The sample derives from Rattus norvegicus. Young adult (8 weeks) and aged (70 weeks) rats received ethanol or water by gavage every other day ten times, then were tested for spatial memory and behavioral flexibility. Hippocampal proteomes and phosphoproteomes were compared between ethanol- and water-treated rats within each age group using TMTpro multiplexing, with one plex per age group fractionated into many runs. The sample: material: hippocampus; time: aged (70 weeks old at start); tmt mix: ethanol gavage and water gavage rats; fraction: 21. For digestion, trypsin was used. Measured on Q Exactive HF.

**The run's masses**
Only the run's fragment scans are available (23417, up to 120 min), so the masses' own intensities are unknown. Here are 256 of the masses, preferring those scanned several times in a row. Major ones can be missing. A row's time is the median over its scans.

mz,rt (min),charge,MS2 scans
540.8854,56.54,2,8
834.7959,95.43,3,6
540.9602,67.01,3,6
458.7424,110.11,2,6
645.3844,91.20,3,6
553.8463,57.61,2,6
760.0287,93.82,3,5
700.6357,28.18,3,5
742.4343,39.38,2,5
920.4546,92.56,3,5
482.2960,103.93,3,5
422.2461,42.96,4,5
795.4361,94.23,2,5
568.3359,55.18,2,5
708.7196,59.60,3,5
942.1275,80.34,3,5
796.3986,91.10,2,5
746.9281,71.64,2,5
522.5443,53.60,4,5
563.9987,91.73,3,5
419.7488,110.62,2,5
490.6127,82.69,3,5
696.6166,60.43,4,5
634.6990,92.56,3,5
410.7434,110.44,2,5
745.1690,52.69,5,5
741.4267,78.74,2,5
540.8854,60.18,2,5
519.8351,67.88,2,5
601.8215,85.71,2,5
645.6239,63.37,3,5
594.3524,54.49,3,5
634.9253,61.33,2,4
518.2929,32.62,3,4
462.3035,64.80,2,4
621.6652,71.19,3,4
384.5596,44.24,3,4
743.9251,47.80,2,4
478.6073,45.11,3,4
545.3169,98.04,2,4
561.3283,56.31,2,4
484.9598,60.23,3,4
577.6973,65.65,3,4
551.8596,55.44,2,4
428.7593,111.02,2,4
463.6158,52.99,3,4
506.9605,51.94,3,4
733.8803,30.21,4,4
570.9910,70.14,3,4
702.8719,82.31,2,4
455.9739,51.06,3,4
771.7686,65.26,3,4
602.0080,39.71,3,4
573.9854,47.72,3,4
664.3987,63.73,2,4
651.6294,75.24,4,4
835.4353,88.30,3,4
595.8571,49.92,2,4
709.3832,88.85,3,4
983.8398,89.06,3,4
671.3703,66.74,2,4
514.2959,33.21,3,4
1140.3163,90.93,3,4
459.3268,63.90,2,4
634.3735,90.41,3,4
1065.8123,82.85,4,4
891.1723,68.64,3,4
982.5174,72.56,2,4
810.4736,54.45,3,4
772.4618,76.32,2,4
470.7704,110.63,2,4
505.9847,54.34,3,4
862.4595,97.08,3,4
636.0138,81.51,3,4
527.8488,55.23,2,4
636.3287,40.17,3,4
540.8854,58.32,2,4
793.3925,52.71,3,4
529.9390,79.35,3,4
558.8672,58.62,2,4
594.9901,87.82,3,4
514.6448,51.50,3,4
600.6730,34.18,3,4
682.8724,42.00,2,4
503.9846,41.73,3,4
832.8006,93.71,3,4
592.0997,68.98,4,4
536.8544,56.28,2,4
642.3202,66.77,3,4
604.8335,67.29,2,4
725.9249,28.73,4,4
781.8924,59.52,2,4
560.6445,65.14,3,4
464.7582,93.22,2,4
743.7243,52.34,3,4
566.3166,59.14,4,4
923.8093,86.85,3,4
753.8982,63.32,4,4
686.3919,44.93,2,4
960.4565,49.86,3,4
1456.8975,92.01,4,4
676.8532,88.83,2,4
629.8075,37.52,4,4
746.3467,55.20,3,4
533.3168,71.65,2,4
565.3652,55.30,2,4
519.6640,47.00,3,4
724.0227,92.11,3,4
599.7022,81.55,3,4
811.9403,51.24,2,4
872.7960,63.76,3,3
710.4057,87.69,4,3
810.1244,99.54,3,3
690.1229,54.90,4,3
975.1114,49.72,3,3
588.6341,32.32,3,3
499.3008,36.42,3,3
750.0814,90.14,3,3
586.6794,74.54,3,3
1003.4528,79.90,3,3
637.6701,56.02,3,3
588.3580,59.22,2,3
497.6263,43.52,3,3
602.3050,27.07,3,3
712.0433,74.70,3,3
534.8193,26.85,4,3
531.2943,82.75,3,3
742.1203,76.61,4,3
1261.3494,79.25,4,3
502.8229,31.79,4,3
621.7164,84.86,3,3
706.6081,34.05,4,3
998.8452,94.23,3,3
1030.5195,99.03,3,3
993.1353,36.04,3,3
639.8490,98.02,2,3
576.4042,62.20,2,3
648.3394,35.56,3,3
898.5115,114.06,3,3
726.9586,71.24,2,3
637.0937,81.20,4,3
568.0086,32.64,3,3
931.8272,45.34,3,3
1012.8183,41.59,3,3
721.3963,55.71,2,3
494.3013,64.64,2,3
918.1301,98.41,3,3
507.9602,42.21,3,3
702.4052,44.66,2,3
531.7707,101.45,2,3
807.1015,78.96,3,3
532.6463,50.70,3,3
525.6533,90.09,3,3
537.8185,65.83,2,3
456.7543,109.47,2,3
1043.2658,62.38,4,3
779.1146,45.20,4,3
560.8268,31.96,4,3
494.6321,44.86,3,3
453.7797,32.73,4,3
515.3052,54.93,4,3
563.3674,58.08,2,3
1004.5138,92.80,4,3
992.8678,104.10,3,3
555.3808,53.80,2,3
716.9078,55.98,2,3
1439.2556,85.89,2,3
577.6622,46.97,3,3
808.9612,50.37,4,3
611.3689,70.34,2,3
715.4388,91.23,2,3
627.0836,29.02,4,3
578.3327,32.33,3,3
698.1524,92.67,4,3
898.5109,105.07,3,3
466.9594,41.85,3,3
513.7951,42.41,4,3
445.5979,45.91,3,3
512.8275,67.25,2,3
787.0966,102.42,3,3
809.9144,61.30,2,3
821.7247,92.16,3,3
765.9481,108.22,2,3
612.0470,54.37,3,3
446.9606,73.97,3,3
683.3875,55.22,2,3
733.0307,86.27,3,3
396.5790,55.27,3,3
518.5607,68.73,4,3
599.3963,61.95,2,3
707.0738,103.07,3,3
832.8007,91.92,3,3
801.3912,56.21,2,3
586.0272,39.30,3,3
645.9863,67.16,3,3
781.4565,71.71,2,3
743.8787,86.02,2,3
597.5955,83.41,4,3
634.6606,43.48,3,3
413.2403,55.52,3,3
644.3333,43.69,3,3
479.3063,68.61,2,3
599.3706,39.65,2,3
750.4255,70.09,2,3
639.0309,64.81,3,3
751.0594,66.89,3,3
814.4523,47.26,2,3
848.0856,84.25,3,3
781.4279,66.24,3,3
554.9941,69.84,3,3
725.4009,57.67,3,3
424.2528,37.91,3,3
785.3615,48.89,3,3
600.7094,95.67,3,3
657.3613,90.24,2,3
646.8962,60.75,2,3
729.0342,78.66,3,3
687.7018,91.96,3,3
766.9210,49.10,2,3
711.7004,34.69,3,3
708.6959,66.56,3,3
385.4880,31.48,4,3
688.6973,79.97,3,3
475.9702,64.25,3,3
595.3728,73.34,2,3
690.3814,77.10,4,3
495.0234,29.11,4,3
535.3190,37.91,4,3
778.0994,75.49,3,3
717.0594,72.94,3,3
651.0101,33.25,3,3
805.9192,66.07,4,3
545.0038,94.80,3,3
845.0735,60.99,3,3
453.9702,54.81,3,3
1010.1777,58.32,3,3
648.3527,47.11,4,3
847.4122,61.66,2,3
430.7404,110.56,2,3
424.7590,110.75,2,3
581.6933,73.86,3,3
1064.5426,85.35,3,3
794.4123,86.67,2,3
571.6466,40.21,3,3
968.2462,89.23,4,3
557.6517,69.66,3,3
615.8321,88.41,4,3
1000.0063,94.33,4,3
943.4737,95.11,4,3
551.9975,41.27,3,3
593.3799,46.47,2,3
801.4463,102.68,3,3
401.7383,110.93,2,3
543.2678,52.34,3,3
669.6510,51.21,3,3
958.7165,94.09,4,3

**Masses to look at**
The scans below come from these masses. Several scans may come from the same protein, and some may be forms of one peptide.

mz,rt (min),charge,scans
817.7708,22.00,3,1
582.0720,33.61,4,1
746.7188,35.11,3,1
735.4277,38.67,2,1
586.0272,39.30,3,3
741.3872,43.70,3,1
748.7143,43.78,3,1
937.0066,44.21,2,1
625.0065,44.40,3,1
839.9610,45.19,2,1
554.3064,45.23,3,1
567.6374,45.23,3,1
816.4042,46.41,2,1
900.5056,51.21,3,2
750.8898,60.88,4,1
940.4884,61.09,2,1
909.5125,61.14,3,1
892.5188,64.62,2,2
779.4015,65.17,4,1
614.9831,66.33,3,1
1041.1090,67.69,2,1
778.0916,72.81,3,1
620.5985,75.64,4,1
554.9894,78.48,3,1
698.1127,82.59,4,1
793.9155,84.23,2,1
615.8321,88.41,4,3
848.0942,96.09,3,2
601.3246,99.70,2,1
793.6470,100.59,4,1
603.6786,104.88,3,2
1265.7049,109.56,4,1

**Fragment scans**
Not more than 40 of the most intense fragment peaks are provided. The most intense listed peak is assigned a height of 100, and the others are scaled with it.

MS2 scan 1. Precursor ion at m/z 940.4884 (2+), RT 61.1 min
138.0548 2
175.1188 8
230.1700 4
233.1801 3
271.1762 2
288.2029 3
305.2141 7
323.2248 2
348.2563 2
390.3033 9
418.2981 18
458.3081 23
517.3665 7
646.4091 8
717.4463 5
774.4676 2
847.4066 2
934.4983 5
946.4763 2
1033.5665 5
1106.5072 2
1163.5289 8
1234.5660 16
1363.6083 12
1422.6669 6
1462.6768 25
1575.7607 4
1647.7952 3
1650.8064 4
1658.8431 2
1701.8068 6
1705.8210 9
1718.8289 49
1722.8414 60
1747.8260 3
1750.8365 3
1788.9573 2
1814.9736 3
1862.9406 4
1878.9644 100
Assigned peaks: y1+ = 175.1188; y2+ = 288.2029; y4+ = 458.3081; y7+ = 847.4066; y8+ = 946.4763; y9+ = 1106.5072; y10+ = 1163.5289; y11+ = 1234.5660; y12+ = 1363.6083; y13+ = 1462.6768; b1+ = 418.2981; b2+ = 517.3665; b3+ = 646.4091; b4+ = 717.4463; b5+ = 774.4676; b6+ = 934.4983; b7+ = 1033.5665; b10+ = 1422.6669; y2-NH3+ = 271.1762; a1+ = 390.3033; tag ion = 305.2141
Interpretation: [TMTpro]-IVEAGC[Carbamidomethyl]VC[Carbamidomethyl]NDAVIR (almost certain)
Protein: Calcium-transporting ATPase type 2C member 1 (Atp2c1, Q64566)

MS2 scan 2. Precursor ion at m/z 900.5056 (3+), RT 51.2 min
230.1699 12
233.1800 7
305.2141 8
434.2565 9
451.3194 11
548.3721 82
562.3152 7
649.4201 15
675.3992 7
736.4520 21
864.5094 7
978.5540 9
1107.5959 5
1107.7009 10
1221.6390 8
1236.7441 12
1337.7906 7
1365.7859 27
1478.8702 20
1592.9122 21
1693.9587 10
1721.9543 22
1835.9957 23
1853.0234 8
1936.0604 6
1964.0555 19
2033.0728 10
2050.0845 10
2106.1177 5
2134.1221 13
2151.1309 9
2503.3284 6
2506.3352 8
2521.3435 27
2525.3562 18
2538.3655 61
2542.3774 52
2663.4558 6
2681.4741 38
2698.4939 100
Assigned peaks: y1+ = 451.3194; y2+ = 548.3721; y3+ = 649.4201; y4+ = 736.4520; y5+ = 864.5094; y6+ = 978.5540; y7+ = 1107.5959; y8+ = 1221.6390; b1+ = 434.2565; b2+ = 562.3152; b3+ = 675.3992; b4+ = 1107.7009; b5+ = 1236.7441; b6+ = 1365.7859; b7+ = 1478.8702; b8+ = 1592.9122; b9+ = 1721.9543; b10+ = 1835.9957; b11+ = 1964.0555; b12-H2O+ = 2033.0728; b13-H2O+ = 2134.1221; a6+ = 1337.7906; a9+ = 1693.9587; a11+ = 1936.0604; tag ion = 305.2141
Interpretation: [TMTpro]-EQLK[TMTpro]EELNENQSTPK[TMTpro] (almost certain)
Protein: Serine/threonine-protein kinase TAO1 (Taok1, O88664)

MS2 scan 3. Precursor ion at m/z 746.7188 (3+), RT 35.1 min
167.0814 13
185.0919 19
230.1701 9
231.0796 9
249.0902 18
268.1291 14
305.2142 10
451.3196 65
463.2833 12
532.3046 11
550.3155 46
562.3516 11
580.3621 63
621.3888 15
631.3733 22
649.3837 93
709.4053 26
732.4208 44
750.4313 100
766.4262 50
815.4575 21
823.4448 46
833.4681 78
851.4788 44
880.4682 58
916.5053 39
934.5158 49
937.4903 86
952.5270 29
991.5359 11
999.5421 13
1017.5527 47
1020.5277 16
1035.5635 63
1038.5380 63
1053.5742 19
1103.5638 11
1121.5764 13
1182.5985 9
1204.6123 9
Assigned peaks: y1+ = 451.3196; y2+ = 580.3621; y3+ = 709.4053; y4+ = 766.4262; y5+ = 823.4448; y6+ = 880.4682; y7+ = 937.4903; y8+ = 1038.5380; b2+ = 463.2833; b3+ = 550.3155; b4+ = 649.3837; b5+ = 750.4313; b6+ = 851.4788; b7+ = 952.5270; b8+ = 1053.5742; y2-H2O+ = 562.3516; y8-H2O+ = 1020.5277; y9-CH4SO+ = 1121.5764; b3-H2O+ = 532.3046; b4-H2O+ = 631.3733; b5-H2O+ = 732.4208; b6-H2O+ = 833.4681; b7-H2O+ = 934.5158; b8-H2O+ = 1035.5635; b9-H2O+ = 1182.5985; a4+ = 621.3888; int(TM[Oxidation]-H2O) = 231.0796; int(TM[Oxidation]) = 249.0902; tag ion = 305.2142
Interpretation: [TMTpro]-SASVTTTTM[Oxidation]TGGGGEEK[TMTpro] (almost certain)
Protein: Aminoacyl tRNA synthetase complex-interacting multifunctional protein 1 (Aimp1, Q4G079)

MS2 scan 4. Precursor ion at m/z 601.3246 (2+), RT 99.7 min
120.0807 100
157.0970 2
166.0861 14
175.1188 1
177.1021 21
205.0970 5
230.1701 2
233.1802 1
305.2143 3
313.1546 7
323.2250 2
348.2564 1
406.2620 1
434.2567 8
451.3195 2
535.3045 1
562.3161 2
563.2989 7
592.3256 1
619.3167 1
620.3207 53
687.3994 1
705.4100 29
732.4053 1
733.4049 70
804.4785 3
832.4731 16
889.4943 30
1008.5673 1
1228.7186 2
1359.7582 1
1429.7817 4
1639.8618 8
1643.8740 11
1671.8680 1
Assigned peaks: y1+ = 166.0861; y2+ = 313.1546; b1+ = 434.2567; b2+ = 563.2989; b3+ = 620.3207; b4+ = 733.4049; b5+ = 832.4731; b6+ = 889.4943; a1+ = 406.2620; a2+ = 535.3045; a4+ = 705.4100; a5+ = 804.4785; int(VG) = 157.0970; int(GF-CO) = 177.1021; int(GF) = 205.0970; imm(F) = 120.0807; tag ion = 305.2143
Interpretation: [TMTpro]-EEGIVGFF (almost certain)
Protein: Mitochondrial carrier homolog 2 (Mtch2, A0A0G2K7P7)

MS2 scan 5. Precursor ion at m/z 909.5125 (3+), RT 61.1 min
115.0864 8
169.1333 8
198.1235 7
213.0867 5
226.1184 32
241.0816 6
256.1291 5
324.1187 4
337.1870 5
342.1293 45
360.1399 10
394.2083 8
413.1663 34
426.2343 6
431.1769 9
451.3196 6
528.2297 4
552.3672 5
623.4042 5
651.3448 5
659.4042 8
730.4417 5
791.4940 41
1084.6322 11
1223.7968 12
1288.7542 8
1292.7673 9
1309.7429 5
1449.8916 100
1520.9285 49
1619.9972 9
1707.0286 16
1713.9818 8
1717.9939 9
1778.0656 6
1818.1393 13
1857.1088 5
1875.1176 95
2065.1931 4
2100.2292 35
Assigned peaks: y1+ = 451.3196; y2+ = 552.3672; y3+ = 623.4042; y5+ = 791.4940; y6+ = 1223.7968; y8+ = 1449.8916; y9+ = 1520.9285; y10+ = 1619.9972; y11+ = 1707.0286; y12+ = 1778.0656; y13+ = 1875.1176; y15+ = 2100.2292; b3+ = 360.1399; b4+ = 431.1769; b5+ = 528.2297; y13-H2O+ = 1857.1088; b2-H2O+ = 241.0816; b3-H2O+ = 342.1293; b4-H2O+ = 413.1663; int(PQ-CO) = 198.1235; int(PQ) = 226.1184; int(PAS) = 256.1291; int(PQPA) = 394.2083; int(PASVA) = 426.2343; int(PEK[TMTpro]) = 659.4042; int(APEK[TMTpro]) = 730.4417
Interpretation: [Acetyl]-SETAPVPQPASVAPEK[TMTpro]PAATK[TMTpro] (almost certain)
Protein: Histone H1.1 (H1-1, D4A3K5)

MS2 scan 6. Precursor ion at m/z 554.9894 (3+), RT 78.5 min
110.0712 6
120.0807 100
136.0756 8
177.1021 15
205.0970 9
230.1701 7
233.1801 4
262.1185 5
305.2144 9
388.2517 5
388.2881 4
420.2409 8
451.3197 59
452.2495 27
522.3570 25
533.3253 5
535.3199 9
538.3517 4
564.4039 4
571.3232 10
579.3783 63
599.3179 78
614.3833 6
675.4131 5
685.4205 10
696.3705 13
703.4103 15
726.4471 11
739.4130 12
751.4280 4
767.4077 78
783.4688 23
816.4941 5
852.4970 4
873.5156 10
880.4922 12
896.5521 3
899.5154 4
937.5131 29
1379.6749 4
Assigned peaks: y1+ = 451.3197; y2+ = 522.3570; y3+ = 579.3783; y4+ = 726.4471; y5+ = 783.4688; y6+ = 896.5521; b1+ = 452.2495; b2+ = 599.3179; b3+ = 696.3705; b4+ = 767.4077; b5+ = 880.4922; b6+ = 937.5131; b2-CH4SO+ = 535.3199; b4-CH4SO+ = 703.4103; b5-CH4SO+ = 816.4941; b6-CH4SO+ = 873.5156; a2+ = 571.3232; a4+ = 739.4130; a5+ = 852.4970; int(GF-CO) = 177.1021; int(GF) = 205.0970; int(GFG) = 262.1185; imm(F) = 120.0807; tag ion = 305.2144
Interpretation: [TMTpro]-M[Oxidation]FPALGFGAK[TMTpro] (almost certain)
Protein: Copine-5 (Cpne5, A0A8I6A0U5)

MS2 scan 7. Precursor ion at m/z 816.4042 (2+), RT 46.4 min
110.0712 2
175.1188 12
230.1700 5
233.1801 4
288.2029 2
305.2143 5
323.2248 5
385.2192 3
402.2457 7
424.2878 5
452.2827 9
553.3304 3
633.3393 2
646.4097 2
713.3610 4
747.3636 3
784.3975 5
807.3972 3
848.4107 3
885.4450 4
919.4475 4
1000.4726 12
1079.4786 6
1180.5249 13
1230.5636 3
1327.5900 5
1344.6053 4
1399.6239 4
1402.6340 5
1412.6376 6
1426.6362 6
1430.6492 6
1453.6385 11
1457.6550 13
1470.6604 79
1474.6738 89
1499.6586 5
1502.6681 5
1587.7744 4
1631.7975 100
Assigned peaks: y1+ = 175.1188; y2+ = 288.2029; y3+ = 402.2457; y6+ = 747.3636; y7+ = 848.4107; y8+ = 919.4475; y9+ = 1079.4786; y10+ = 1180.5249; b1+ = 452.2827; b2+ = 553.3304; b3+ = 713.3610; b4+ = 784.3975; b5+ = 885.4450; b6+ = 1000.4726; b8+ = 1230.5636; b9+ = 1344.6053; y3-NH3+ = 385.2192; b9-NH3+ = 1327.5900; a1+ = 424.2878; parent-H2O++ = 807.3972; parent+ = 1631.7975; tag ion = 305.2143
Interpretation: [TMTpro]-FTC[Carbamidomethyl]ATDTENIR (almost certain)
Protein: Guanine nucleotide-binding protein G(q) subunit alpha (Gnaq, P82471) (or a close relative)

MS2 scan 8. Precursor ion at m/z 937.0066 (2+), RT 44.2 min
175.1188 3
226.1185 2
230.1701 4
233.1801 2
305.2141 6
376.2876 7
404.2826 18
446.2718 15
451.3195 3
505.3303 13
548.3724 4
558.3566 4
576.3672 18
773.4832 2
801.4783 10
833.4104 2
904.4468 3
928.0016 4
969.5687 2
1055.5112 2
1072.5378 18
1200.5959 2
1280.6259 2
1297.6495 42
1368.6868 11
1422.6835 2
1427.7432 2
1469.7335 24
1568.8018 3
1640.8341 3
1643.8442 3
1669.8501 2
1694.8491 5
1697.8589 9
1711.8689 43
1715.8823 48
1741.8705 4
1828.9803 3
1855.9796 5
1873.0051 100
Assigned peaks: y1+ = 175.1188; y4+ = 446.2718; y8+ = 833.4104; y9+ = 904.4468; y11+ = 1072.5378; y12+ = 1200.5959; y13+ = 1297.6495; y14+ = 1368.6868; y15+ = 1469.7335; b1+ = 404.2826; b2+ = 505.3303; b3+ = 576.3672; b5+ = 801.4783; b7+ = 969.5687; b12+ = 1427.7432; y11-NH3+ = 1055.5112; y13-NH3+ = 1280.6259; b3-H2O+ = 558.3566; a1+ = 376.2876; a3+ = 548.3724; a5+ = 773.4832; parent-H2O++ = 928.0016; parent+ = 1873.0051; int(PQ) = 226.1185; tag ion = 305.2141
Interpretation: [TMTpro]-VTAPQPAATNGDLASR (almost certain)
Protein: Calcium-transporting ATPase type 2C member 1 (Atp2c1, Q64566)

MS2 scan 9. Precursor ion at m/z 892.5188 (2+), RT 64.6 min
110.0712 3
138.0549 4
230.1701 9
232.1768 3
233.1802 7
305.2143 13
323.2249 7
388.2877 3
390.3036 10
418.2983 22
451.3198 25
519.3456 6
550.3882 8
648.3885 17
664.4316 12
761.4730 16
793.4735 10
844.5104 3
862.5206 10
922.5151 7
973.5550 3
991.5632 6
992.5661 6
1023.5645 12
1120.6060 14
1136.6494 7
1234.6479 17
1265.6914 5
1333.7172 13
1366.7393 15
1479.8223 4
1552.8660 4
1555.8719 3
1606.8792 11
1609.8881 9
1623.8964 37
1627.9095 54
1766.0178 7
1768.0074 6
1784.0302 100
Assigned peaks: y1+ = 451.3198; y2+ = 550.3882; y3+ = 664.4316; y4+ = 793.4735; y5+ = 922.5151; y6+ = 1023.5645; y7+ = 1136.6494; y8+ = 1265.6914; y9+ = 1366.7393; b1+ = 418.2983; b2+ = 519.3456; b3+ = 648.3885; b4+ = 761.4730; b5+ = 862.5206; b6+ = 991.5632; b7+ = 1120.6060; b8+ = 1234.6479; b9+ = 1333.7172; b5-H2O+ = 844.5104; b6-H2O+ = 973.5550; a1+ = 390.3036; parent+ = 1784.0302; tag ion = 305.2143; b6+ M+1 = 992.5661
Interpretation: [TMTpro]-ITELTEENVK[TMTpro] (almost certain)
Protein: DNA-directed RNA polymerase II subunit RPB3 (Polr2c, A0A8I6G683)

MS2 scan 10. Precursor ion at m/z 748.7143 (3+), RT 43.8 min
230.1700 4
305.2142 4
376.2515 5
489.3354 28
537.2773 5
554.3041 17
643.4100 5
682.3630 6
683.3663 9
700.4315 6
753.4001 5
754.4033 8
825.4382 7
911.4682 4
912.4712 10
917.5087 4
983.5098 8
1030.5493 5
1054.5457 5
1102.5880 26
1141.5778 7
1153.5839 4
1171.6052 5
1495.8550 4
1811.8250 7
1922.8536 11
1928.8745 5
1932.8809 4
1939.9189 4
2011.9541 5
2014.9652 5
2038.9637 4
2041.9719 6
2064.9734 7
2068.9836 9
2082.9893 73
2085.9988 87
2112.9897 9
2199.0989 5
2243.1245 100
Assigned peaks: tag ion = 305.2142
Interpretation: [TMTpro]-SASVTTTTMTGGGGEEK[TMTpro] plus a sodium ion in place of a proton (+21.982 Da), site not determined (about even) / [TMTpro]-APLEVARC[Carbamidomethyl]C[Carbamidomethyl]HASAVADGR (less likely)
More than one sequence is compatible with the scan.
Protein: Aminoacyl tRNA synthetase complex-interacting multifunctional protein 1 (Aimp1, Q4G079), if the peptide is right

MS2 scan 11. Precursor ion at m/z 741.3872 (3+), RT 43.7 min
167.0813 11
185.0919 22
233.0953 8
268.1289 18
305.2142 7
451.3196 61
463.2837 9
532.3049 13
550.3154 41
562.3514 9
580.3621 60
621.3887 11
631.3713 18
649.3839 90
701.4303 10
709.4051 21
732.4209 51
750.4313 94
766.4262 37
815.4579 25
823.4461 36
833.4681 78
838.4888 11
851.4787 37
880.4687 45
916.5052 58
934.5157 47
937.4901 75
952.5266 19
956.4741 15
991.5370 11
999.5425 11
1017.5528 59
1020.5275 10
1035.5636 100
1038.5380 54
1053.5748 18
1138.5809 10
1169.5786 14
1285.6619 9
Relative to scan 3, this peptide measures about 15.99 Da lighter. Shared peaks include that scan's y1+, y2+, y3+, y4+, y5+, y6+, y7+ and y8+.
Assigned peaks: y1+ = 451.3196; y2+ = 580.3621; y3+ = 709.4051; y4+ = 766.4262; y5+ = 823.4461; y6+ = 880.4687; y7+ = 937.4901; y8+ = 1038.5380; y9+ = 1169.5786; b2+ = 463.2837; b3+ = 550.3154; b4+ = 649.3839; b5+ = 750.4313; b6+ = 851.4787; b7+ = 952.5266; b8+ = 1053.5748; b10+ = 1285.6619; y2-H2O+ = 562.3514; y8-H2O+ = 1020.5275; b3-H2O+ = 532.3049; b4-H2O+ = 631.3713; b5-H2O+ = 732.4209; b6-H2O+ = 833.4681; b7-H2O+ = 934.5157; b8-H2O+ = 1035.5636; a4+ = 621.3887; int(TM) = 233.0953; tag ion = 305.2142
Interpretation: [TMTpro]-SASVTTTTMTGGGGEEK[TMTpro] (almost certain)
Protein: Aminoacyl tRNA synthetase complex-interacting multifunctional protein 1 (Aimp1, Q4G079)

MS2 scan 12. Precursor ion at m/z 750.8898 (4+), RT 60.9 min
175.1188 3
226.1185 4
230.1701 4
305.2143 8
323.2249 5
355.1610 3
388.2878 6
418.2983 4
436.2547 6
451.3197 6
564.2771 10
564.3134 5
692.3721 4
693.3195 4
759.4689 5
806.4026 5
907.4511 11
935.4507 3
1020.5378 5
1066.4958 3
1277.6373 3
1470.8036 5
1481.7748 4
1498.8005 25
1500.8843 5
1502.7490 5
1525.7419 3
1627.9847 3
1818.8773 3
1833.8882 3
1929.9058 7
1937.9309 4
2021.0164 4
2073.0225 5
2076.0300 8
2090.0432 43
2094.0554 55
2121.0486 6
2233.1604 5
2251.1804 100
Assigned peaks: y1+ = 175.1188; y4+ = 564.2771; y5+ = 693.3195; y6+ = 806.4026; y7+ = 907.4511; y8+ = 1020.5378; y10+ = 1277.6373; y12+ = 1502.7490; b1+ = 436.2547; b2+ = 564.3134; b3+ = 692.3721; b5+ = 935.4507; b6+ = 1066.4958; b7+ = 1498.8005; b7-NH3+ = 1481.7748; a7+ = 1470.8036; int(PQE) = 355.1610; tag ion = 305.2143
Interpretation: [TMTpro]-MQQENMK[TMTpro]PQEQLTLEPYER (almost certain)
Protein: rRNA 2'-O-methyltransferase fibrillarin (Fbl, P22509)

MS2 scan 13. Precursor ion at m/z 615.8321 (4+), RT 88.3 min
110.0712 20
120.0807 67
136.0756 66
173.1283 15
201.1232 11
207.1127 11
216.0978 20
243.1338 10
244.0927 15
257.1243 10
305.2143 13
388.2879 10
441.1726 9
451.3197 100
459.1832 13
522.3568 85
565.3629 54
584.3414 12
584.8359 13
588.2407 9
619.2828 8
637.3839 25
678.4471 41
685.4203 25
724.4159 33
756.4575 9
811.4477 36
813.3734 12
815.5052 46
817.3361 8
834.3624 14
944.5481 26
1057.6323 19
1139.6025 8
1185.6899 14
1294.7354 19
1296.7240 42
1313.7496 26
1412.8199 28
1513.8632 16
Assigned peaks: y1+ = 451.3197; y2+ = 565.3629; y3+ = 678.4471; y4+ = 815.5052; y5+ = 944.5481; y6+ = 1057.6323; y7+ = 1185.6899; y8+ = 1313.7496; y9+ = 1412.8199; y10+ = 1513.8632; b2+ = 244.0927; b4+ = 459.1832; b7+ = 834.3624; y7-H2O++ = 584.3414; y7-NH3++ = 584.8359; y8-NH3+ = 1296.7240; b4-H2O+ = 441.1726; b5-H2O+ = 588.2407; b7-NH3+ = 817.3361; a2+ = 216.0978; int(TV-CO) = 173.1283; int(TV) = 201.1232; int(IE) = 243.1338; int(QQ) = 257.1243; imm(H) = 110.0712; imm(F) = 120.0807; tag ion = 305.2143
Interpretation: NENTFLDLTVQQIEHLNK[TMTpro] (almost certain)
Protein: UTP--glucose-1-phosphate uridylyltransferase (Ugp2, A0A9K3Y8H8)

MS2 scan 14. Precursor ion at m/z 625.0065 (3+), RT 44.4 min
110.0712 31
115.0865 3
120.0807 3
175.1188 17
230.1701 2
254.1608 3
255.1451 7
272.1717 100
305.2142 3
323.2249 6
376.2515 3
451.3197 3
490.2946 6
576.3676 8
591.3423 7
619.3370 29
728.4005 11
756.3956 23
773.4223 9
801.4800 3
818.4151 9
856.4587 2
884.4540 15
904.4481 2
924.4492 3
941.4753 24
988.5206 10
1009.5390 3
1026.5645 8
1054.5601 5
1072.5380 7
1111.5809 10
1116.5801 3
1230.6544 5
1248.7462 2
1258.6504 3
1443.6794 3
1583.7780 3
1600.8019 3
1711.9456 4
Same neutral mass as scan 8, at another charge and at about the same time. Shared peaks include that scan's b3+, b5+, y1+, y9+ and y11+.
Assigned peaks: y1+ = 175.1188; y9+ = 904.4481; y11+ = 1072.5380; b3+ = 576.3676; b5+ = 801.4800; parent-NH3+++ = 619.3370; tag ion = 305.2142
Interpretation: [TMTpro]-VTAPQPAATNGDLASR (highly likely)
Protein: Calcium-transporting ATPase type 2C member 1 (Atp2c1, Q64566)
Likely co-fragmented peptide: [TMTpro]-ANEHQGIGFLNDPR (3+, m/z 624.66): y2+ = 272.1717; b2+ = 490.2946; b4+ = 756.3956; y7+ = 818.4151; b5+ = 884.4540; b6+ = 941.4753; y9+ = 988.5206; b7+ = 1054.5601; b8+ = 1111.5809; y10+ = 1116.5801; b9+ = 1258.6504; b12+ = 1600.8019

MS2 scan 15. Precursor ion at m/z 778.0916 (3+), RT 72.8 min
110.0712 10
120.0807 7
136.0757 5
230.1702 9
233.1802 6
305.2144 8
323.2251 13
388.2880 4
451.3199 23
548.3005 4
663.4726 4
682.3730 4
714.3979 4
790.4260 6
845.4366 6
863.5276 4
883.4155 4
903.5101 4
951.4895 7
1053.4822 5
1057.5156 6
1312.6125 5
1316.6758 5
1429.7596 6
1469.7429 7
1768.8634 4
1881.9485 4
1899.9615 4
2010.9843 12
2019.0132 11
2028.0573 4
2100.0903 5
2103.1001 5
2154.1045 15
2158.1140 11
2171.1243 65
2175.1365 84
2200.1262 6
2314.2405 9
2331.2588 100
Assigned peaks: y1+ = 451.3199; y5+ = 863.5276; y9+ = 1316.6758; y10+ = 1429.7596; b3+ = 548.3005; b5+ = 790.4260; b6+ = 903.5101; b11+ = 1469.7429; b14+ = 1768.8634; b15+ = 1881.9485; tag ion = 305.2144
Interpretation: [TMTpro]-GGEIEILTNTDNQGIK[TMTpro] with a sodium ion in place of a proton (+21.982 Da); the site is not settled (about even)
Protein: IQ motif containing GTPase activating protein 2 (Iqgap2, A0A8I6AM38), if the peptide is right

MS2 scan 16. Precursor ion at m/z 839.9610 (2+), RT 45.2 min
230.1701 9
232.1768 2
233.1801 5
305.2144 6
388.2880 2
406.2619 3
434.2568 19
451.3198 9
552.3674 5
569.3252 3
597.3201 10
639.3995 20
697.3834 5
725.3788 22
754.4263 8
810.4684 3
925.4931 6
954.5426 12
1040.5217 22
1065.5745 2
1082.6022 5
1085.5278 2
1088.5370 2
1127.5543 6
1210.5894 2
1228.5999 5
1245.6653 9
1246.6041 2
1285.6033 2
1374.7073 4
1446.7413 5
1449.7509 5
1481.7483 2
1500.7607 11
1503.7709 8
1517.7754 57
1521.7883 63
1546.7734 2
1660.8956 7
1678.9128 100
Assigned peaks: y1+ = 451.3198; y2+ = 552.3674; y3+ = 639.3995; y4+ = 754.4263; y6+ = 954.5426; y7+ = 1082.6022; y8+ = 1245.6653; b1+ = 434.2568; b2+ = 597.3201; b3+ = 725.3788; b5+ = 925.4931; b6+ = 1040.5217; b7+ = 1127.5543; b8+ = 1228.5999; y7-NH3+ = 1065.5745; b8-H2O+ = 1210.5894; a1+ = 406.2619; a2+ = 569.3252; a3+ = 697.3834; parent+ = 1678.9128; tag ion = 305.2144
Interpretation: [TMTpro]-EYQLSDSTK[TMTpro] (almost certain)
Protein: Guanine nucleotide-binding protein G(q) subunit alpha (Gnaq, P82471)

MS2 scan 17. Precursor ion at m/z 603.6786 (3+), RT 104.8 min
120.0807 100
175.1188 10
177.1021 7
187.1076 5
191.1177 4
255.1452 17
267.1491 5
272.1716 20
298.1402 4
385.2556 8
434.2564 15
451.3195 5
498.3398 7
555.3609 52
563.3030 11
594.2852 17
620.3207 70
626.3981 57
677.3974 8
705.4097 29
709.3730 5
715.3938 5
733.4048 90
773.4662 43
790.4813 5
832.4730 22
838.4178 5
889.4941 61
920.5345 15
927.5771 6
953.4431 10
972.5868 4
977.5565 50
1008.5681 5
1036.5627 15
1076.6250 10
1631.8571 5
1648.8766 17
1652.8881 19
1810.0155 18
Compared with scan 4, this peptide measures about 607.38 Da heavier. Shared peaks include that scan's b1+, b2+, b3+, b4+, b5+ and b6+. Moved by the same mass: that scan's y1+ to 773.4662 (y7+ here), y2+ to 920.5345 (y8+ here).
Assigned peaks: y1+ = 175.1188; y2+ = 272.1716; y3+ = 385.2556; y4+ = 498.3398; y5+ = 555.3609; y6+ = 626.3981; y7+ = 773.4662; y8+ = 920.5345; y9+ = 977.5565; y10+ = 1076.6250; b1+ = 434.2564; b2+ = 563.3030; b3+ = 620.3207; b4+ = 733.4048; b5+ = 832.4730; b6+ = 889.4941; b7+ = 1036.5627; y2-NH3+ = 255.1452; b4-H2O+ = 715.3938; a4+ = 705.4097; a7+ = 1008.5681; imm(F) = 120.0807
Interpretation: [TMTpro]-EEGIVGFFAGLIPR (almost certain)
Protein: Mitochondrial carrier homolog 2 (Mtch2, A0A0G2K7P7)

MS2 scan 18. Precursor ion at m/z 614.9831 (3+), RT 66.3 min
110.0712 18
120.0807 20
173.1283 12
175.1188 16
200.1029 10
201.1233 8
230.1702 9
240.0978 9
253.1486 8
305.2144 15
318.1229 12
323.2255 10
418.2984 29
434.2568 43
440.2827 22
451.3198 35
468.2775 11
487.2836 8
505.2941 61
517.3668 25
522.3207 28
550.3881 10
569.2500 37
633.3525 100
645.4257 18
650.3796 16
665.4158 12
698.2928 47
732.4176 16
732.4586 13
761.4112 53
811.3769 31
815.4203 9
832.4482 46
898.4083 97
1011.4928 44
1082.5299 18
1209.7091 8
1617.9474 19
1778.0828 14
Assigned peaks: y1+ = 175.1188; y4+ = 569.2500; y5+ = 698.2928; y6+ = 811.3769; y7+ = 898.4083; y8+ = 1011.4928; y9+ = 1082.5299; b1+ = 434.2568; b2+ = 505.2941; b3+ = 633.3525; b4+ = 761.4112; b5+ = 832.4482; y2-NH3+ = 318.1229; b2-H2O+ = 487.2836; b5-NH3+ = 815.4203; int(LS-CO) = 173.1283; int(AQ) = 200.1029; int(LS) = 201.1233; imm(F) = 120.0807; tag ion = 305.2144
Interpretation: [TMTpro]-EAQQALSLESFC[Carbamidomethyl]R (almost certain)
Protein: Mitoguardin 1 (Miga1, A0A0G2K2T2)

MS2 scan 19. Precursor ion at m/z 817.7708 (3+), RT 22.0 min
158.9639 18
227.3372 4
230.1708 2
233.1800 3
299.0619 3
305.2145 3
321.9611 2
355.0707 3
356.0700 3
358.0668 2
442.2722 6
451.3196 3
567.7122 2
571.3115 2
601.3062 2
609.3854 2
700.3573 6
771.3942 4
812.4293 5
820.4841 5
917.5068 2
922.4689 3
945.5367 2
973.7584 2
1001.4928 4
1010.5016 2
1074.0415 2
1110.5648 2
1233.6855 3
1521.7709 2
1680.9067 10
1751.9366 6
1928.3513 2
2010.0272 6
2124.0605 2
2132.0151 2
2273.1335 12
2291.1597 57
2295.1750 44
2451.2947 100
Assigned peaks: y1+ = 451.3196; y3+ = 609.3854; y5+ = 820.4841; y13+ = 1680.9067; y14+ = 1751.9366; y16+ = 2010.0272; b1+ = 442.2722; b2+ = 571.3115; b3+ = 700.3573; b4+ = 771.3942; y6-NH3+ = 917.5068; b8-NH3++ = 601.3062; parent+ = 2451.2947; tag ion = 305.2145
Interpretation: [TMTpro]-HEEAPGHRPTTNPNASK[TMTpro] (almost certain)
Protein: Cysteine and glycine-rich protein 1 (Csrp1, P47875)

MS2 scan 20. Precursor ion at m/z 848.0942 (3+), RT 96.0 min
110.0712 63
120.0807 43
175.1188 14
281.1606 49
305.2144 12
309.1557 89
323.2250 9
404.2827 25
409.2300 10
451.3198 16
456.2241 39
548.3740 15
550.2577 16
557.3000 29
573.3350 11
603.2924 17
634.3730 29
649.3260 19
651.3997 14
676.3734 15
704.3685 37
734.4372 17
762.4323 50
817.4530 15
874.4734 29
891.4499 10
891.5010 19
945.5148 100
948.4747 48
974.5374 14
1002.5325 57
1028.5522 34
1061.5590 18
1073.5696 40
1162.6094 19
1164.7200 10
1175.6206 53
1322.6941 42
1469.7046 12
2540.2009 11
Assigned peaks: y1+ = 175.1188; y6+ = 550.2577; y7+ = 649.3260; y9+ = 891.4499; y10+ = 948.4747; y11+ = 1061.5590; y12+ = 1162.6094; y14+ = 1469.7046; b2+ = 557.3000; b3+ = 704.3685; b4+ = 817.4530; b4++ = 409.2300; b5+ = 874.4734; b6+ = 1002.5325; b7+ = 1073.5696; a3+ = 676.3734; a6+ = 974.5374; imm(H) = 110.0712; imm(F) = 120.0807; tag ion = 305.2144
Interpretation: [TMTpro]-HDFLGQAFC[Carbamidomethyl]TLGEIVGSSGSR (almost certain)
Protein: Copine-5 (Cpne5, A0A8I6A0U5)

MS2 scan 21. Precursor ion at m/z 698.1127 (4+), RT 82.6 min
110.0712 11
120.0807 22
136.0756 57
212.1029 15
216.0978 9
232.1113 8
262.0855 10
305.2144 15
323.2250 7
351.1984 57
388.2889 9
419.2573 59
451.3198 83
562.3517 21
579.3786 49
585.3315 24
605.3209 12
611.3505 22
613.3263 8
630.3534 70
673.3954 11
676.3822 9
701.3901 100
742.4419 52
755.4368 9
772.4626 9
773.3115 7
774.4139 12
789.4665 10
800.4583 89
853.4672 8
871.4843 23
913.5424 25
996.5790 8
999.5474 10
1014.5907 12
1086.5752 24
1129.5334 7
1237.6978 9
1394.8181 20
Assigned peaks: y1+ = 451.3198; y2+ = 579.3786; y3+ = 742.4419; y4+ = 871.4843; y5+ = 999.5474; y6+ = 1086.5752; b1+ = 419.2573; b3+ = 630.3534; b4+ = 701.3901; b5+ = 800.4583; b6+ = 913.5424; b7+ = 1014.5907; y2-NH3+ = 562.3517; y4-H2O+ = 853.4672; b3-NH3+ = 613.3263; b7-H2O+ = 996.5790; a4+ = 673.3954; a5+ = 772.4626; int(PN) = 212.1029; int(SQ) = 216.0978; int(TC[Carbamidomethyl]) = 262.0855; imm(Y) = 136.0756; tag ion = 305.2144
Interpretation: [TMTpro]-NPNAVLTC[Carbamidomethyl]VDDSLSQEYQK[TMTpro] (almost certain)
Protein: IQ motif containing GTPase activating protein 2 (Iqgap2, A0A8I6AM38)

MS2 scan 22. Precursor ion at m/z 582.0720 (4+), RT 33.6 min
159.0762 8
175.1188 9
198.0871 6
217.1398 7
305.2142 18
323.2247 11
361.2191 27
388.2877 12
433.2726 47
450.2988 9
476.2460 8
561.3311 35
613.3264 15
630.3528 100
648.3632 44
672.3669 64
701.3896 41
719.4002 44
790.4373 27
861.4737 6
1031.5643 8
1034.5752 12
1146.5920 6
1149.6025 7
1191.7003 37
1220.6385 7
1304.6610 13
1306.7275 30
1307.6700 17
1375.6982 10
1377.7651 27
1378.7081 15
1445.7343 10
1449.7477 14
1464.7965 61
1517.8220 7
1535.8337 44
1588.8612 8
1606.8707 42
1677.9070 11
Assigned peaks: y1+ = 175.1188; y3+ = 361.2191; y4+ = 476.2460; y6+ = 672.3669; y8+ = 1191.7003; y9+ = 1306.7275; y10+ = 1377.7651; y11+ = 1464.7965; y12+ = 1535.8337; y13+ = 1606.8707; y14+ = 1677.9070; b1+ = 433.2726; b2+ = 561.3311; b3+ = 648.3632; b4+ = 719.4002; b5+ = 790.4373; b6+ = 861.4737; y12-H2O+ = 1517.8220; y13-H2O+ = 1588.8612; b3-H2O+ = 630.3528; b4-H2O+ = 701.3896; int(SA) = 159.0762; tag ion = 305.2142
Interpretation: [TMTpro]-QQSAAASADSK[TMTpro]PVDVSR (almost certain)
Protein: Aminoacyl tRNA synthetase complex-interacting multifunctional protein 1 (Aimp1, Q4G079)

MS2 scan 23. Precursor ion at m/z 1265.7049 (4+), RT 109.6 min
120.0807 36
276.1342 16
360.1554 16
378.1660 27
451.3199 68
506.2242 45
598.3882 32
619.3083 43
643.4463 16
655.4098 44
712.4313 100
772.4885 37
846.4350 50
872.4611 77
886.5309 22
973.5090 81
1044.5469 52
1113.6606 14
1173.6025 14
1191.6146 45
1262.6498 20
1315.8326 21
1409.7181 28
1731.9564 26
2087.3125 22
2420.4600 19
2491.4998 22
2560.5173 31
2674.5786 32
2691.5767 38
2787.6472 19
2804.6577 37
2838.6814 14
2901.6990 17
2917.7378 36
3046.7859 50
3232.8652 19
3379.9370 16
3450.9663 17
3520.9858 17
Assigned peaks: y1+ = 451.3199; y2+ = 598.3882; y3+ = 655.4098; y4+ = 712.4313; y5+ = 872.4611; y6+ = 973.5090; y7+ = 1044.5469; y8+ = 1191.6146; y9+ = 1262.6498; y10+ = 1409.7181; b3+ = 378.1660; b4+ = 506.2242; b5+ = 619.3083; b7+ = 846.4350; b12+ = 1731.9564; b18+ = 2691.5767; b19+ = 2804.6577; b20+ = 2917.7378; b21+ = 3046.7859; b22+ = 3232.8652; b23+ = 3379.9370; b24+ = 3450.9663; y8-H2O+ = 1173.6025; b3-H2O+ = 360.1554; b19-NH3+ = 2787.6472; b25-NH3+ = 3520.9858; int(FQ) = 276.1342; int(PLK[TMTpro]) = 643.4463; int(PLK[TMTpro]E) = 772.4885; imm(F) = 120.0807
Interpretation: [Acetyl]-STFQINLNPLK[TMTpro]EPLGFIK[TMTpro]ILEWFASIFAFATC[Carbamidomethyl]GGFK[TMTpro] (almost certain)
Protein: Synaptophysin-like protein, isoform CRA_b (Sypl, A6HB72)

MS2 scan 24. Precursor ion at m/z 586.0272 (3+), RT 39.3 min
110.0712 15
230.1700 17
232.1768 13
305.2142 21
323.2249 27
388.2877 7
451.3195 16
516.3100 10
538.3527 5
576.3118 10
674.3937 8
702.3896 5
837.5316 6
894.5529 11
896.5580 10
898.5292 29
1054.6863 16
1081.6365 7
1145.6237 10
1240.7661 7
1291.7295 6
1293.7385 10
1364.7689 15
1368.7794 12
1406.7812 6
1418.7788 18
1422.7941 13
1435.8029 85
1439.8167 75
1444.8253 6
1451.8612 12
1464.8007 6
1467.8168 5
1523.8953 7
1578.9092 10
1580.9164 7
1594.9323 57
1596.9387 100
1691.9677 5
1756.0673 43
Assigned peaks: y1+ = 451.3195; y5+ = 1054.6863; y6+ = 1240.7661; b2+ = 516.3100; b3+ = 702.3896; a3+ = 674.3937; parent+ = 1756.0673; tag ion = 305.2142
Interpretation: [TMTpro]-PNWGGGK[TMTpro]K[TMTpro] (highly likely)
Protein: Cysteine and glycine-rich protein 1 (Csrp1, P47875)

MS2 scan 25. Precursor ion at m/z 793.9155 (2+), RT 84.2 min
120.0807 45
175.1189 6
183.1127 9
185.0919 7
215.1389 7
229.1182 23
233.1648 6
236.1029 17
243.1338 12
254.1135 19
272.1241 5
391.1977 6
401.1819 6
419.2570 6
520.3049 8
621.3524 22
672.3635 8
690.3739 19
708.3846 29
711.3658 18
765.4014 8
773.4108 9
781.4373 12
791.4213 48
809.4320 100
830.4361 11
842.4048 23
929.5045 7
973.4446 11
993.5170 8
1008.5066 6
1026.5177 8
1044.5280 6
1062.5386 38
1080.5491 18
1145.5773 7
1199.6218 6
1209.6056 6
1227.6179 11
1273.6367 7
Assigned peaks: b1+ = 419.2570; b2+ = 520.3049; b3+ = 621.3524; b4+ = 708.3846; b5+ = 809.4320; b7+ = 993.5170; b8+ = 1080.5491; b9+ = 1227.6179; y2-H2O+ = 229.1182; b4-H2O+ = 690.3739; b5-H2O+ = 791.4213; b8-H2O+ = 1062.5386; b9-H2O+ = 1209.6056; a5+ = 781.4373; a9+ = 1199.6218; int(PS) = 185.0919; int(LE-CO) = 215.1389; int(LE) = 243.1338; int(PSS-H2O) = 254.1135; int(PSS) = 272.1241; imm(F) = 120.0807
Interpretation: [TMTpro]-NTTSTPSSFLEV (almost certain)
Protein: Calcium-transporting ATPase type 2C member 1 (Atp2c1, Q64566)

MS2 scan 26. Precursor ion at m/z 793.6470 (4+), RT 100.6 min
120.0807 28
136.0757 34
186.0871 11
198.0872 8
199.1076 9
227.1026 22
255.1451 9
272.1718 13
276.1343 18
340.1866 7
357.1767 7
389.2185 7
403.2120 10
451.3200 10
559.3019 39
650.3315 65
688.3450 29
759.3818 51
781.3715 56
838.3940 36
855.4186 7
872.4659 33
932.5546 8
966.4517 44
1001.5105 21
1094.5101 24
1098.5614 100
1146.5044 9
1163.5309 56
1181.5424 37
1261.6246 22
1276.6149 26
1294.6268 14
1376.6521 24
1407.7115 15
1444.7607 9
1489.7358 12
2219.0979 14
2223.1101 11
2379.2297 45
Assigned peaks: y2+ = 272.1718; y3+ = 403.2120; y5+ = 559.3019; y6+ = 688.3450; y7+ = 759.3818; y8+ = 872.4659; y9+ = 1001.5105; y10+ = 1098.5614; y11+ = 1261.6246; y12+ = 1376.6521; y13+ = 1489.7358; b3+ = 650.3315; b4+ = 781.3715; b5+ = 838.3940; b6+ = 966.4517; b7+ = 1094.5101; b8+ = 1181.5424; b9+ = 1294.6268; b10+ = 1407.7115; y2-NH3+ = 255.1451; b8-H2O+ = 1163.5309; b9-H2O+ = 1276.6149; int(GQ) = 186.0871; int(PE-CO) = 199.1076; int(PE) = 227.1026; int(FQ) = 276.1343; int(PEI) = 340.1866; int(QID) = 357.1767; int(LFQ) = 389.2185; imm(F) = 120.0807; imm(Y) = 136.0757
Interpretation: [TMTpro]-DTEMGQQSLLFQIDYPEIAEGVMPR (almost certain)
Protein: Splicing factor 3A subunit 2 (Sf3a2, Q6AXT8)

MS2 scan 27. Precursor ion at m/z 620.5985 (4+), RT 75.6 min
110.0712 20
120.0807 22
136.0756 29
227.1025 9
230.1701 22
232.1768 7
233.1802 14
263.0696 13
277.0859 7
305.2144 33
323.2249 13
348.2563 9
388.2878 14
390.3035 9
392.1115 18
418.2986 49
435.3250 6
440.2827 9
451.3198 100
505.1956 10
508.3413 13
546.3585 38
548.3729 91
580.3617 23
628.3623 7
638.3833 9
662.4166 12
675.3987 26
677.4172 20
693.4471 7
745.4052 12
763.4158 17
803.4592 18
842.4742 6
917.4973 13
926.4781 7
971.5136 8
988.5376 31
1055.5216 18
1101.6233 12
Assigned peaks: y1+ = 451.3198; y2+ = 548.3729; y3+ = 662.4166; b1+ = 418.2986; b2+ = 546.3585; b3+ = 675.3987; b4+ = 803.4592; b5+ = 917.4973; b6+ = 988.5376; b7+ = 1101.6233; b6-NH3+ = 971.5136; a1+ = 390.3035; int(DM[Oxidation]) = 263.0696; int(M[Oxidation]E) = 277.0859; int(DM[Oxidation]E) = 392.1115; int(IDM[Oxidation]E) = 505.1956; tag ion = 305.2144
Interpretation: [TMTpro]-LQEQNAIDM[Oxidation]EIIVNPK[TMTpro] (almost certain)
Protein: UTP--glucose-1-phosphate uridylyltransferase (Ugp2, A0A9K3Y8H8)

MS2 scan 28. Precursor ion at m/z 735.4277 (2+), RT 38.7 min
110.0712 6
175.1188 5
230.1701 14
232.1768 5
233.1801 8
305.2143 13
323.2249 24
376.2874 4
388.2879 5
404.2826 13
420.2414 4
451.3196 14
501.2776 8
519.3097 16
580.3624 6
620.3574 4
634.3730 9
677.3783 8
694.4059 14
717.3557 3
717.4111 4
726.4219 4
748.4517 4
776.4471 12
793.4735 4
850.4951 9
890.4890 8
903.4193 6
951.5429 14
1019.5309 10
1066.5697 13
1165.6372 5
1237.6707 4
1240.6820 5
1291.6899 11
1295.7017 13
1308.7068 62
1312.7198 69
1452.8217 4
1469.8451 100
Assigned peaks: y1+ = 451.3196; y2+ = 580.3624; y3+ = 694.4059; y4+ = 793.4735; y5+ = 850.4951; y6+ = 951.5429; y7+ = 1066.5697; b1+ = 404.2826; b2+ = 519.3097; b3+ = 620.3574; b4+ = 677.3783; b5+ = 776.4471; b6+ = 890.4890; b7+ = 1019.5309; a1+ = 376.2874; a5+ = 748.4517; parent-H2O++ = 726.4219; parent+ = 1469.8451; tag ion = 305.2143
Interpretation: [TMTpro]-VDTGVNEK[TMTpro] (almost certain)
Protein: Pericentriolar material 1 (Pcm1, A0A8I5ZUW5)

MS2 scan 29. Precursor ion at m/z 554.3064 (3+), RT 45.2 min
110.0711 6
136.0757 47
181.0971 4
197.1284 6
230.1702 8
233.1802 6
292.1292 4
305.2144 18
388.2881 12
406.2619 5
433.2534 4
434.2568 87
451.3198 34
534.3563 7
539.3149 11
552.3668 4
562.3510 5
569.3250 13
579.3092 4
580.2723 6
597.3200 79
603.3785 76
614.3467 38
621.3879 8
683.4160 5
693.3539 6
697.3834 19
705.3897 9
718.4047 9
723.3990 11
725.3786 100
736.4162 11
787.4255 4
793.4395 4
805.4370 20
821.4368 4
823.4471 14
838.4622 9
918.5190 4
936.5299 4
Compared with scan 16, this peptide measures about 18.01 Da lighter. Recurring here: scan 16's b1+, b2+, b3+, y1+ and y2+. Shifted by that mass: that scan's y3+ to 621.3879, y4+ to 736.4162, y6+ to 936.5299.
Assigned peaks: y1+ = 451.3198; y2+ = 552.3668; y3+ = 621.3879; y4+ = 736.4162; y5+ = 823.4471; y6+ = 936.5299; b1+ = 434.2568; b2+ = 597.3200; b3+ = 725.3786; b4+ = 838.4622; y2-H2O+ = 534.3563; y3-H2O+ = 603.3785; y4-H2O+ = 718.4047; y5-H2O+ = 805.4370; y6-H2O+ = 918.5190; b2-H2O+ = 579.3092; b4-NH3+ = 821.4368; a1+ = 406.2619; a2+ = 569.3250; a3+ = 697.3834; int(YQ) = 292.1292; imm(Y) = 136.0757; tag ion = 305.2144
Interpretation: [TMTpro]-EYQLSDS[Dehydrated]TK[TMTpro] (about even) / [TMTpro]-EYQLSDST[Dehydrated]K[TMTpro] (less likely) / [TMTpro]-EYQLSD[Dehydrated]STK[TMTpro] (less likely)
Positional isomers that this scan does not fully resolve.
Protein: Guanine nucleotide-binding protein G(q) subunit alpha (Gnaq, P82471)

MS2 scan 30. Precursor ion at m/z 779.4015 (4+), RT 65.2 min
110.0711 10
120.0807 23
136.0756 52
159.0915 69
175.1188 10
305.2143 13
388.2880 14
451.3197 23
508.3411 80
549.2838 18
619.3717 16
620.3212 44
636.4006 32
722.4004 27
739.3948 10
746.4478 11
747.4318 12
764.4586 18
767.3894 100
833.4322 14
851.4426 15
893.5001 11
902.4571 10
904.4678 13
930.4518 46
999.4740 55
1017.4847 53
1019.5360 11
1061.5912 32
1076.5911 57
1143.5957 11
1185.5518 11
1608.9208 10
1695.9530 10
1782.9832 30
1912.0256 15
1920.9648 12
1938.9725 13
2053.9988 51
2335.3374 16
Assigned peaks: y1+ = 451.3197; y2+ = 508.3411; y3+ = 636.4006; y4+ = 764.4586; y5+ = 893.5001; y7+ = 1061.5912; y9+ = 1608.9208; y10+ = 1695.9530; y11+ = 1782.9832; y12+ = 1912.0256; b2+ = 549.2838; b3+ = 620.3212; b4+ = 767.3894; b5+ = 930.4518; b6+ = 1017.4847; b11+ = 1938.9725; b12+ = 2053.9988; y3-NH3+ = 619.3717; y4-H2O+ = 746.4478; y4-NH3+ = 747.4318; b6-H2O+ = 999.4740; b7-H2O+ = 1185.5518; b11-H2O+ = 1920.9648; a4+ = 739.3948; a5+ = 902.4571; int(SSK[TMTpro]D) = 722.4004; imm(F) = 120.0807; imm(Y) = 136.0756; imm(W) = 159.0915; tag ion = 305.2143
Interpretation: [TMTpro]-EDAFYSWESSK[TMTpro]DPAEQQGK[TMTpro] (almost certain)
Protein: Eukaryotic translation initiation factor 4 gamma 1 (Eif4g1, D3ZU13)

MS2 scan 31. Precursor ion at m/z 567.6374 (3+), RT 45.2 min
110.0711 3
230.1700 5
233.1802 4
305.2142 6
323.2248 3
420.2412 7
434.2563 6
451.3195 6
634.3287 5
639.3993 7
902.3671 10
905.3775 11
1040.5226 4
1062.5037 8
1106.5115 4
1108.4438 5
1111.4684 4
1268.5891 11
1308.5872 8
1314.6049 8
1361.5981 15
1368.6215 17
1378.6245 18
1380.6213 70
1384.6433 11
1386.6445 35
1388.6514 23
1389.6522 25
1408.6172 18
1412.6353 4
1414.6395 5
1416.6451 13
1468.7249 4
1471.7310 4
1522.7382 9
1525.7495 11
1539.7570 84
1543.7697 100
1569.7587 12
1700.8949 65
Assigned peaks: none made
Interpretation: unknown

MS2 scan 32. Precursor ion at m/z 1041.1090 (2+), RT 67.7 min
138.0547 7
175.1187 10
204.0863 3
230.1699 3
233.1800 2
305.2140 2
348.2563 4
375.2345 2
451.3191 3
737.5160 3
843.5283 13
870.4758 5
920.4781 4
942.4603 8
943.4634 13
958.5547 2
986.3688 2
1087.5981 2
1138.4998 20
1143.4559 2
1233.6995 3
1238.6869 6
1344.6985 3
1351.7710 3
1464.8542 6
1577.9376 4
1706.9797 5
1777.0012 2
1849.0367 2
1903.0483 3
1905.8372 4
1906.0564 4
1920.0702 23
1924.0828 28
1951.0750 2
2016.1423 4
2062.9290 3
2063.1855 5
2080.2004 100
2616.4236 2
Assigned peaks: y1+ = 175.1187; y3+ = 375.2345; y7+ = 843.5283; y8+ = 958.5547; y9+ = 1087.5981; y11+ = 1344.6985; b1+ = 737.5160; b5+ = 1238.6869; b6+ = 1351.7710; b7+ = 1464.8542; b8+ = 1577.9376; b9+ = 1706.9797; tag ion = 305.2140
Interpretation: [TMTpro]-K[TMTpro]QEEDLLIEISR (almost certain)
Protein: Choline/ethanolamine kinase (Chkb, O54783)

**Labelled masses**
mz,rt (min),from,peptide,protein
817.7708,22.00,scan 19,[TMTpro]-HEEAPGHRPTTNPNASK[TMTpro],Csrp1
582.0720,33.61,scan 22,[TMTpro]-QQSAAASADSK[TMTpro]PVDVSR,Aimp1
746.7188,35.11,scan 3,[TMTpro]-SASVTTTTM[Oxidation]TGGGGEEK[TMTpro],Aimp1
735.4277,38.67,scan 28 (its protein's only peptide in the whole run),[TMTpro]-VDTGVNEK[TMTpro],Pcm1 (rests on one peptide)
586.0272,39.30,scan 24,[TMTpro]-PNWGGGK[TMTpro]K[TMTpro],Csrp1
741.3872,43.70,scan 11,[TMTpro]-SASVTTTTMTGGGGEEK[TMTpro],Aimp1
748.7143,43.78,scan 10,[TMTpro]-SASVTTTTMTGGGGEEK[TMTpro] with a sodium ion in place of a proton (+21.982 Da); the site is not settled (only a guess),"Aimp1, if the peptide is right"
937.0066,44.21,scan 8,[TMTpro]-VTAPQPAATNGDLASR,Atp2c1
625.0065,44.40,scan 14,[TMTpro]-VTAPQPAATNGDLASR,Atp2c1
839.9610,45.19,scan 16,[TMTpro]-EYQLSDSTK[TMTpro],Gnaq
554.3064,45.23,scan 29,[TMTpro]-EYQLSDS[Dehydrated]TK[TMTpro] (site uncertain),Gnaq
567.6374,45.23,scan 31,unassigned,-
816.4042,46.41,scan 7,[TMTpro]-FTC[Carbamidomethyl]ATDTENIR,Gnaq (or a close relative)
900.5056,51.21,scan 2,[TMTpro]-EQLK[TMTpro]EELNENQSTPK[TMTpro],Taok1
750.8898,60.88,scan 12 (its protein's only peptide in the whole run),[TMTpro]-MQQENMK[TMTpro]PQEQLTLEPYER,Fbl (rests on one peptide)
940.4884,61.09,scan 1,[TMTpro]-IVEAGC[Carbamidomethyl]VC[Carbamidomethyl]NDAVIR,Atp2c1
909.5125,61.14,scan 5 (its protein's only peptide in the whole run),[Acetyl]-SETAPVPQPASVAPEK[TMTpro]PAATK[TMTpro],H1-1 (rests on one peptide)
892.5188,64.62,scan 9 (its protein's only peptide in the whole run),[TMTpro]-ITELTEENVK[TMTpro],Polr2c (rests on one peptide)
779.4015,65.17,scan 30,[TMTpro]-EDAFYSWESSK[TMTpro]DPAEQQGK[TMTpro],Eif4g1
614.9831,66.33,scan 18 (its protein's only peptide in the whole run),[TMTpro]-EAQQALSLESFC[Carbamidomethyl]R,Miga1 (rests on one peptide)
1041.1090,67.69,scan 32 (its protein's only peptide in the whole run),[TMTpro]-K[TMTpro]QEEDLLIEISR,Chkb (rests on one peptide)
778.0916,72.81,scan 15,[TMTpro]-GGEIEILTNTDNQGIK[TMTpro] with a sodium ion in place of a proton (+21.982 Da) (unlocalised) (only a guess),"Iqgap2, if the peptide is right"
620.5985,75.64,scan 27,[TMTpro]-LQEQNAIDM[Oxidation]EIIVNPK[TMTpro],Ugp2
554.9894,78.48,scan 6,[TMTpro]-M[Oxidation]FPALGFGAK[TMTpro],Cpne5
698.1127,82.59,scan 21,[TMTpro]-NPNAVLTC[Carbamidomethyl]VDDSLSQEYQK[TMTpro],Iqgap2
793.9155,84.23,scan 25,[TMTpro]-NTTSTPSSFLEV,Atp2c1
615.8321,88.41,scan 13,NENTFLDLTVQQIEHLNK[TMTpro],Ugp2
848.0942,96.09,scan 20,[TMTpro]-HDFLGQAFC[Carbamidomethyl]TLGEIVGSSGSR,Cpne5
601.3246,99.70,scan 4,[TMTpro]-EEGIVGFF,Mtch2
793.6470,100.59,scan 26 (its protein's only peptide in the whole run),[TMTpro]-DTEMGQQSLLFQIDYPEIAEGVMPR,Sf3a2 (rests on one peptide)
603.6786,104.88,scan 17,[TMTpro]-EEGIVGFFAGLIPR,Mtch2
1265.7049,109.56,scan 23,[Acetyl]-STFQINLNPLK[TMTpro]EPLGFIK[TMTpro]ILEWFASIFAFATC[Carbamidomethyl]GGFK[TMTpro],Sypl

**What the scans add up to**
- Scans 1, 8, 14 and 25: 3 peptides of Calcium-transporting ATPase type 2C member 1 (Atp2c1, Q64566). These scans cover residues 198-213, 404-417 and 908-919 of its 919 residues.
- Scans 3, 11 and 22: 2 peptides of Aminoacyl tRNA synthetase complex-interacting multifunctional protein 1 (Aimp1, Q4G079). These scans cover residues 114-130 and 147-163 of its 321 residues. Scan 10 may belong here too.
- Scans 4 and 17: 2 peptides of Mitochondrial carrier homolog 2 (Mtch2, A0A0G2K7P7). These scans cover residues 163-176 of its 294 residues.
- Scans 6 and 20: 2 peptides of Copine-5 (Cpne5, A0A8I6A0U5). These scans cover residues 109-129 and 395-404 of its 610 residues.
- Scans 7, 16 and 29: 2 peptides of Guanine nucleotide-binding protein G(q) subunit alpha (Gnaq, P82471). These scans cover residues 150-158 and 328-338 of its 359 residues. 1 of the peptides could also come from a close relative.
- Scans 13 and 27: 2 peptides of UTP--glucose-1-phosphate uridylyltransferase (Ugp2, A0A9K3Y8H8). These scans cover residues 134-151 and 342-357 of its 508 residues.
- Scans 19 and 24: 2 peptides of Cysteine and glycine-rich protein 1 (Csrp1, P47875). These scans cover residues 2-9 and 92-108 of its 193 residues.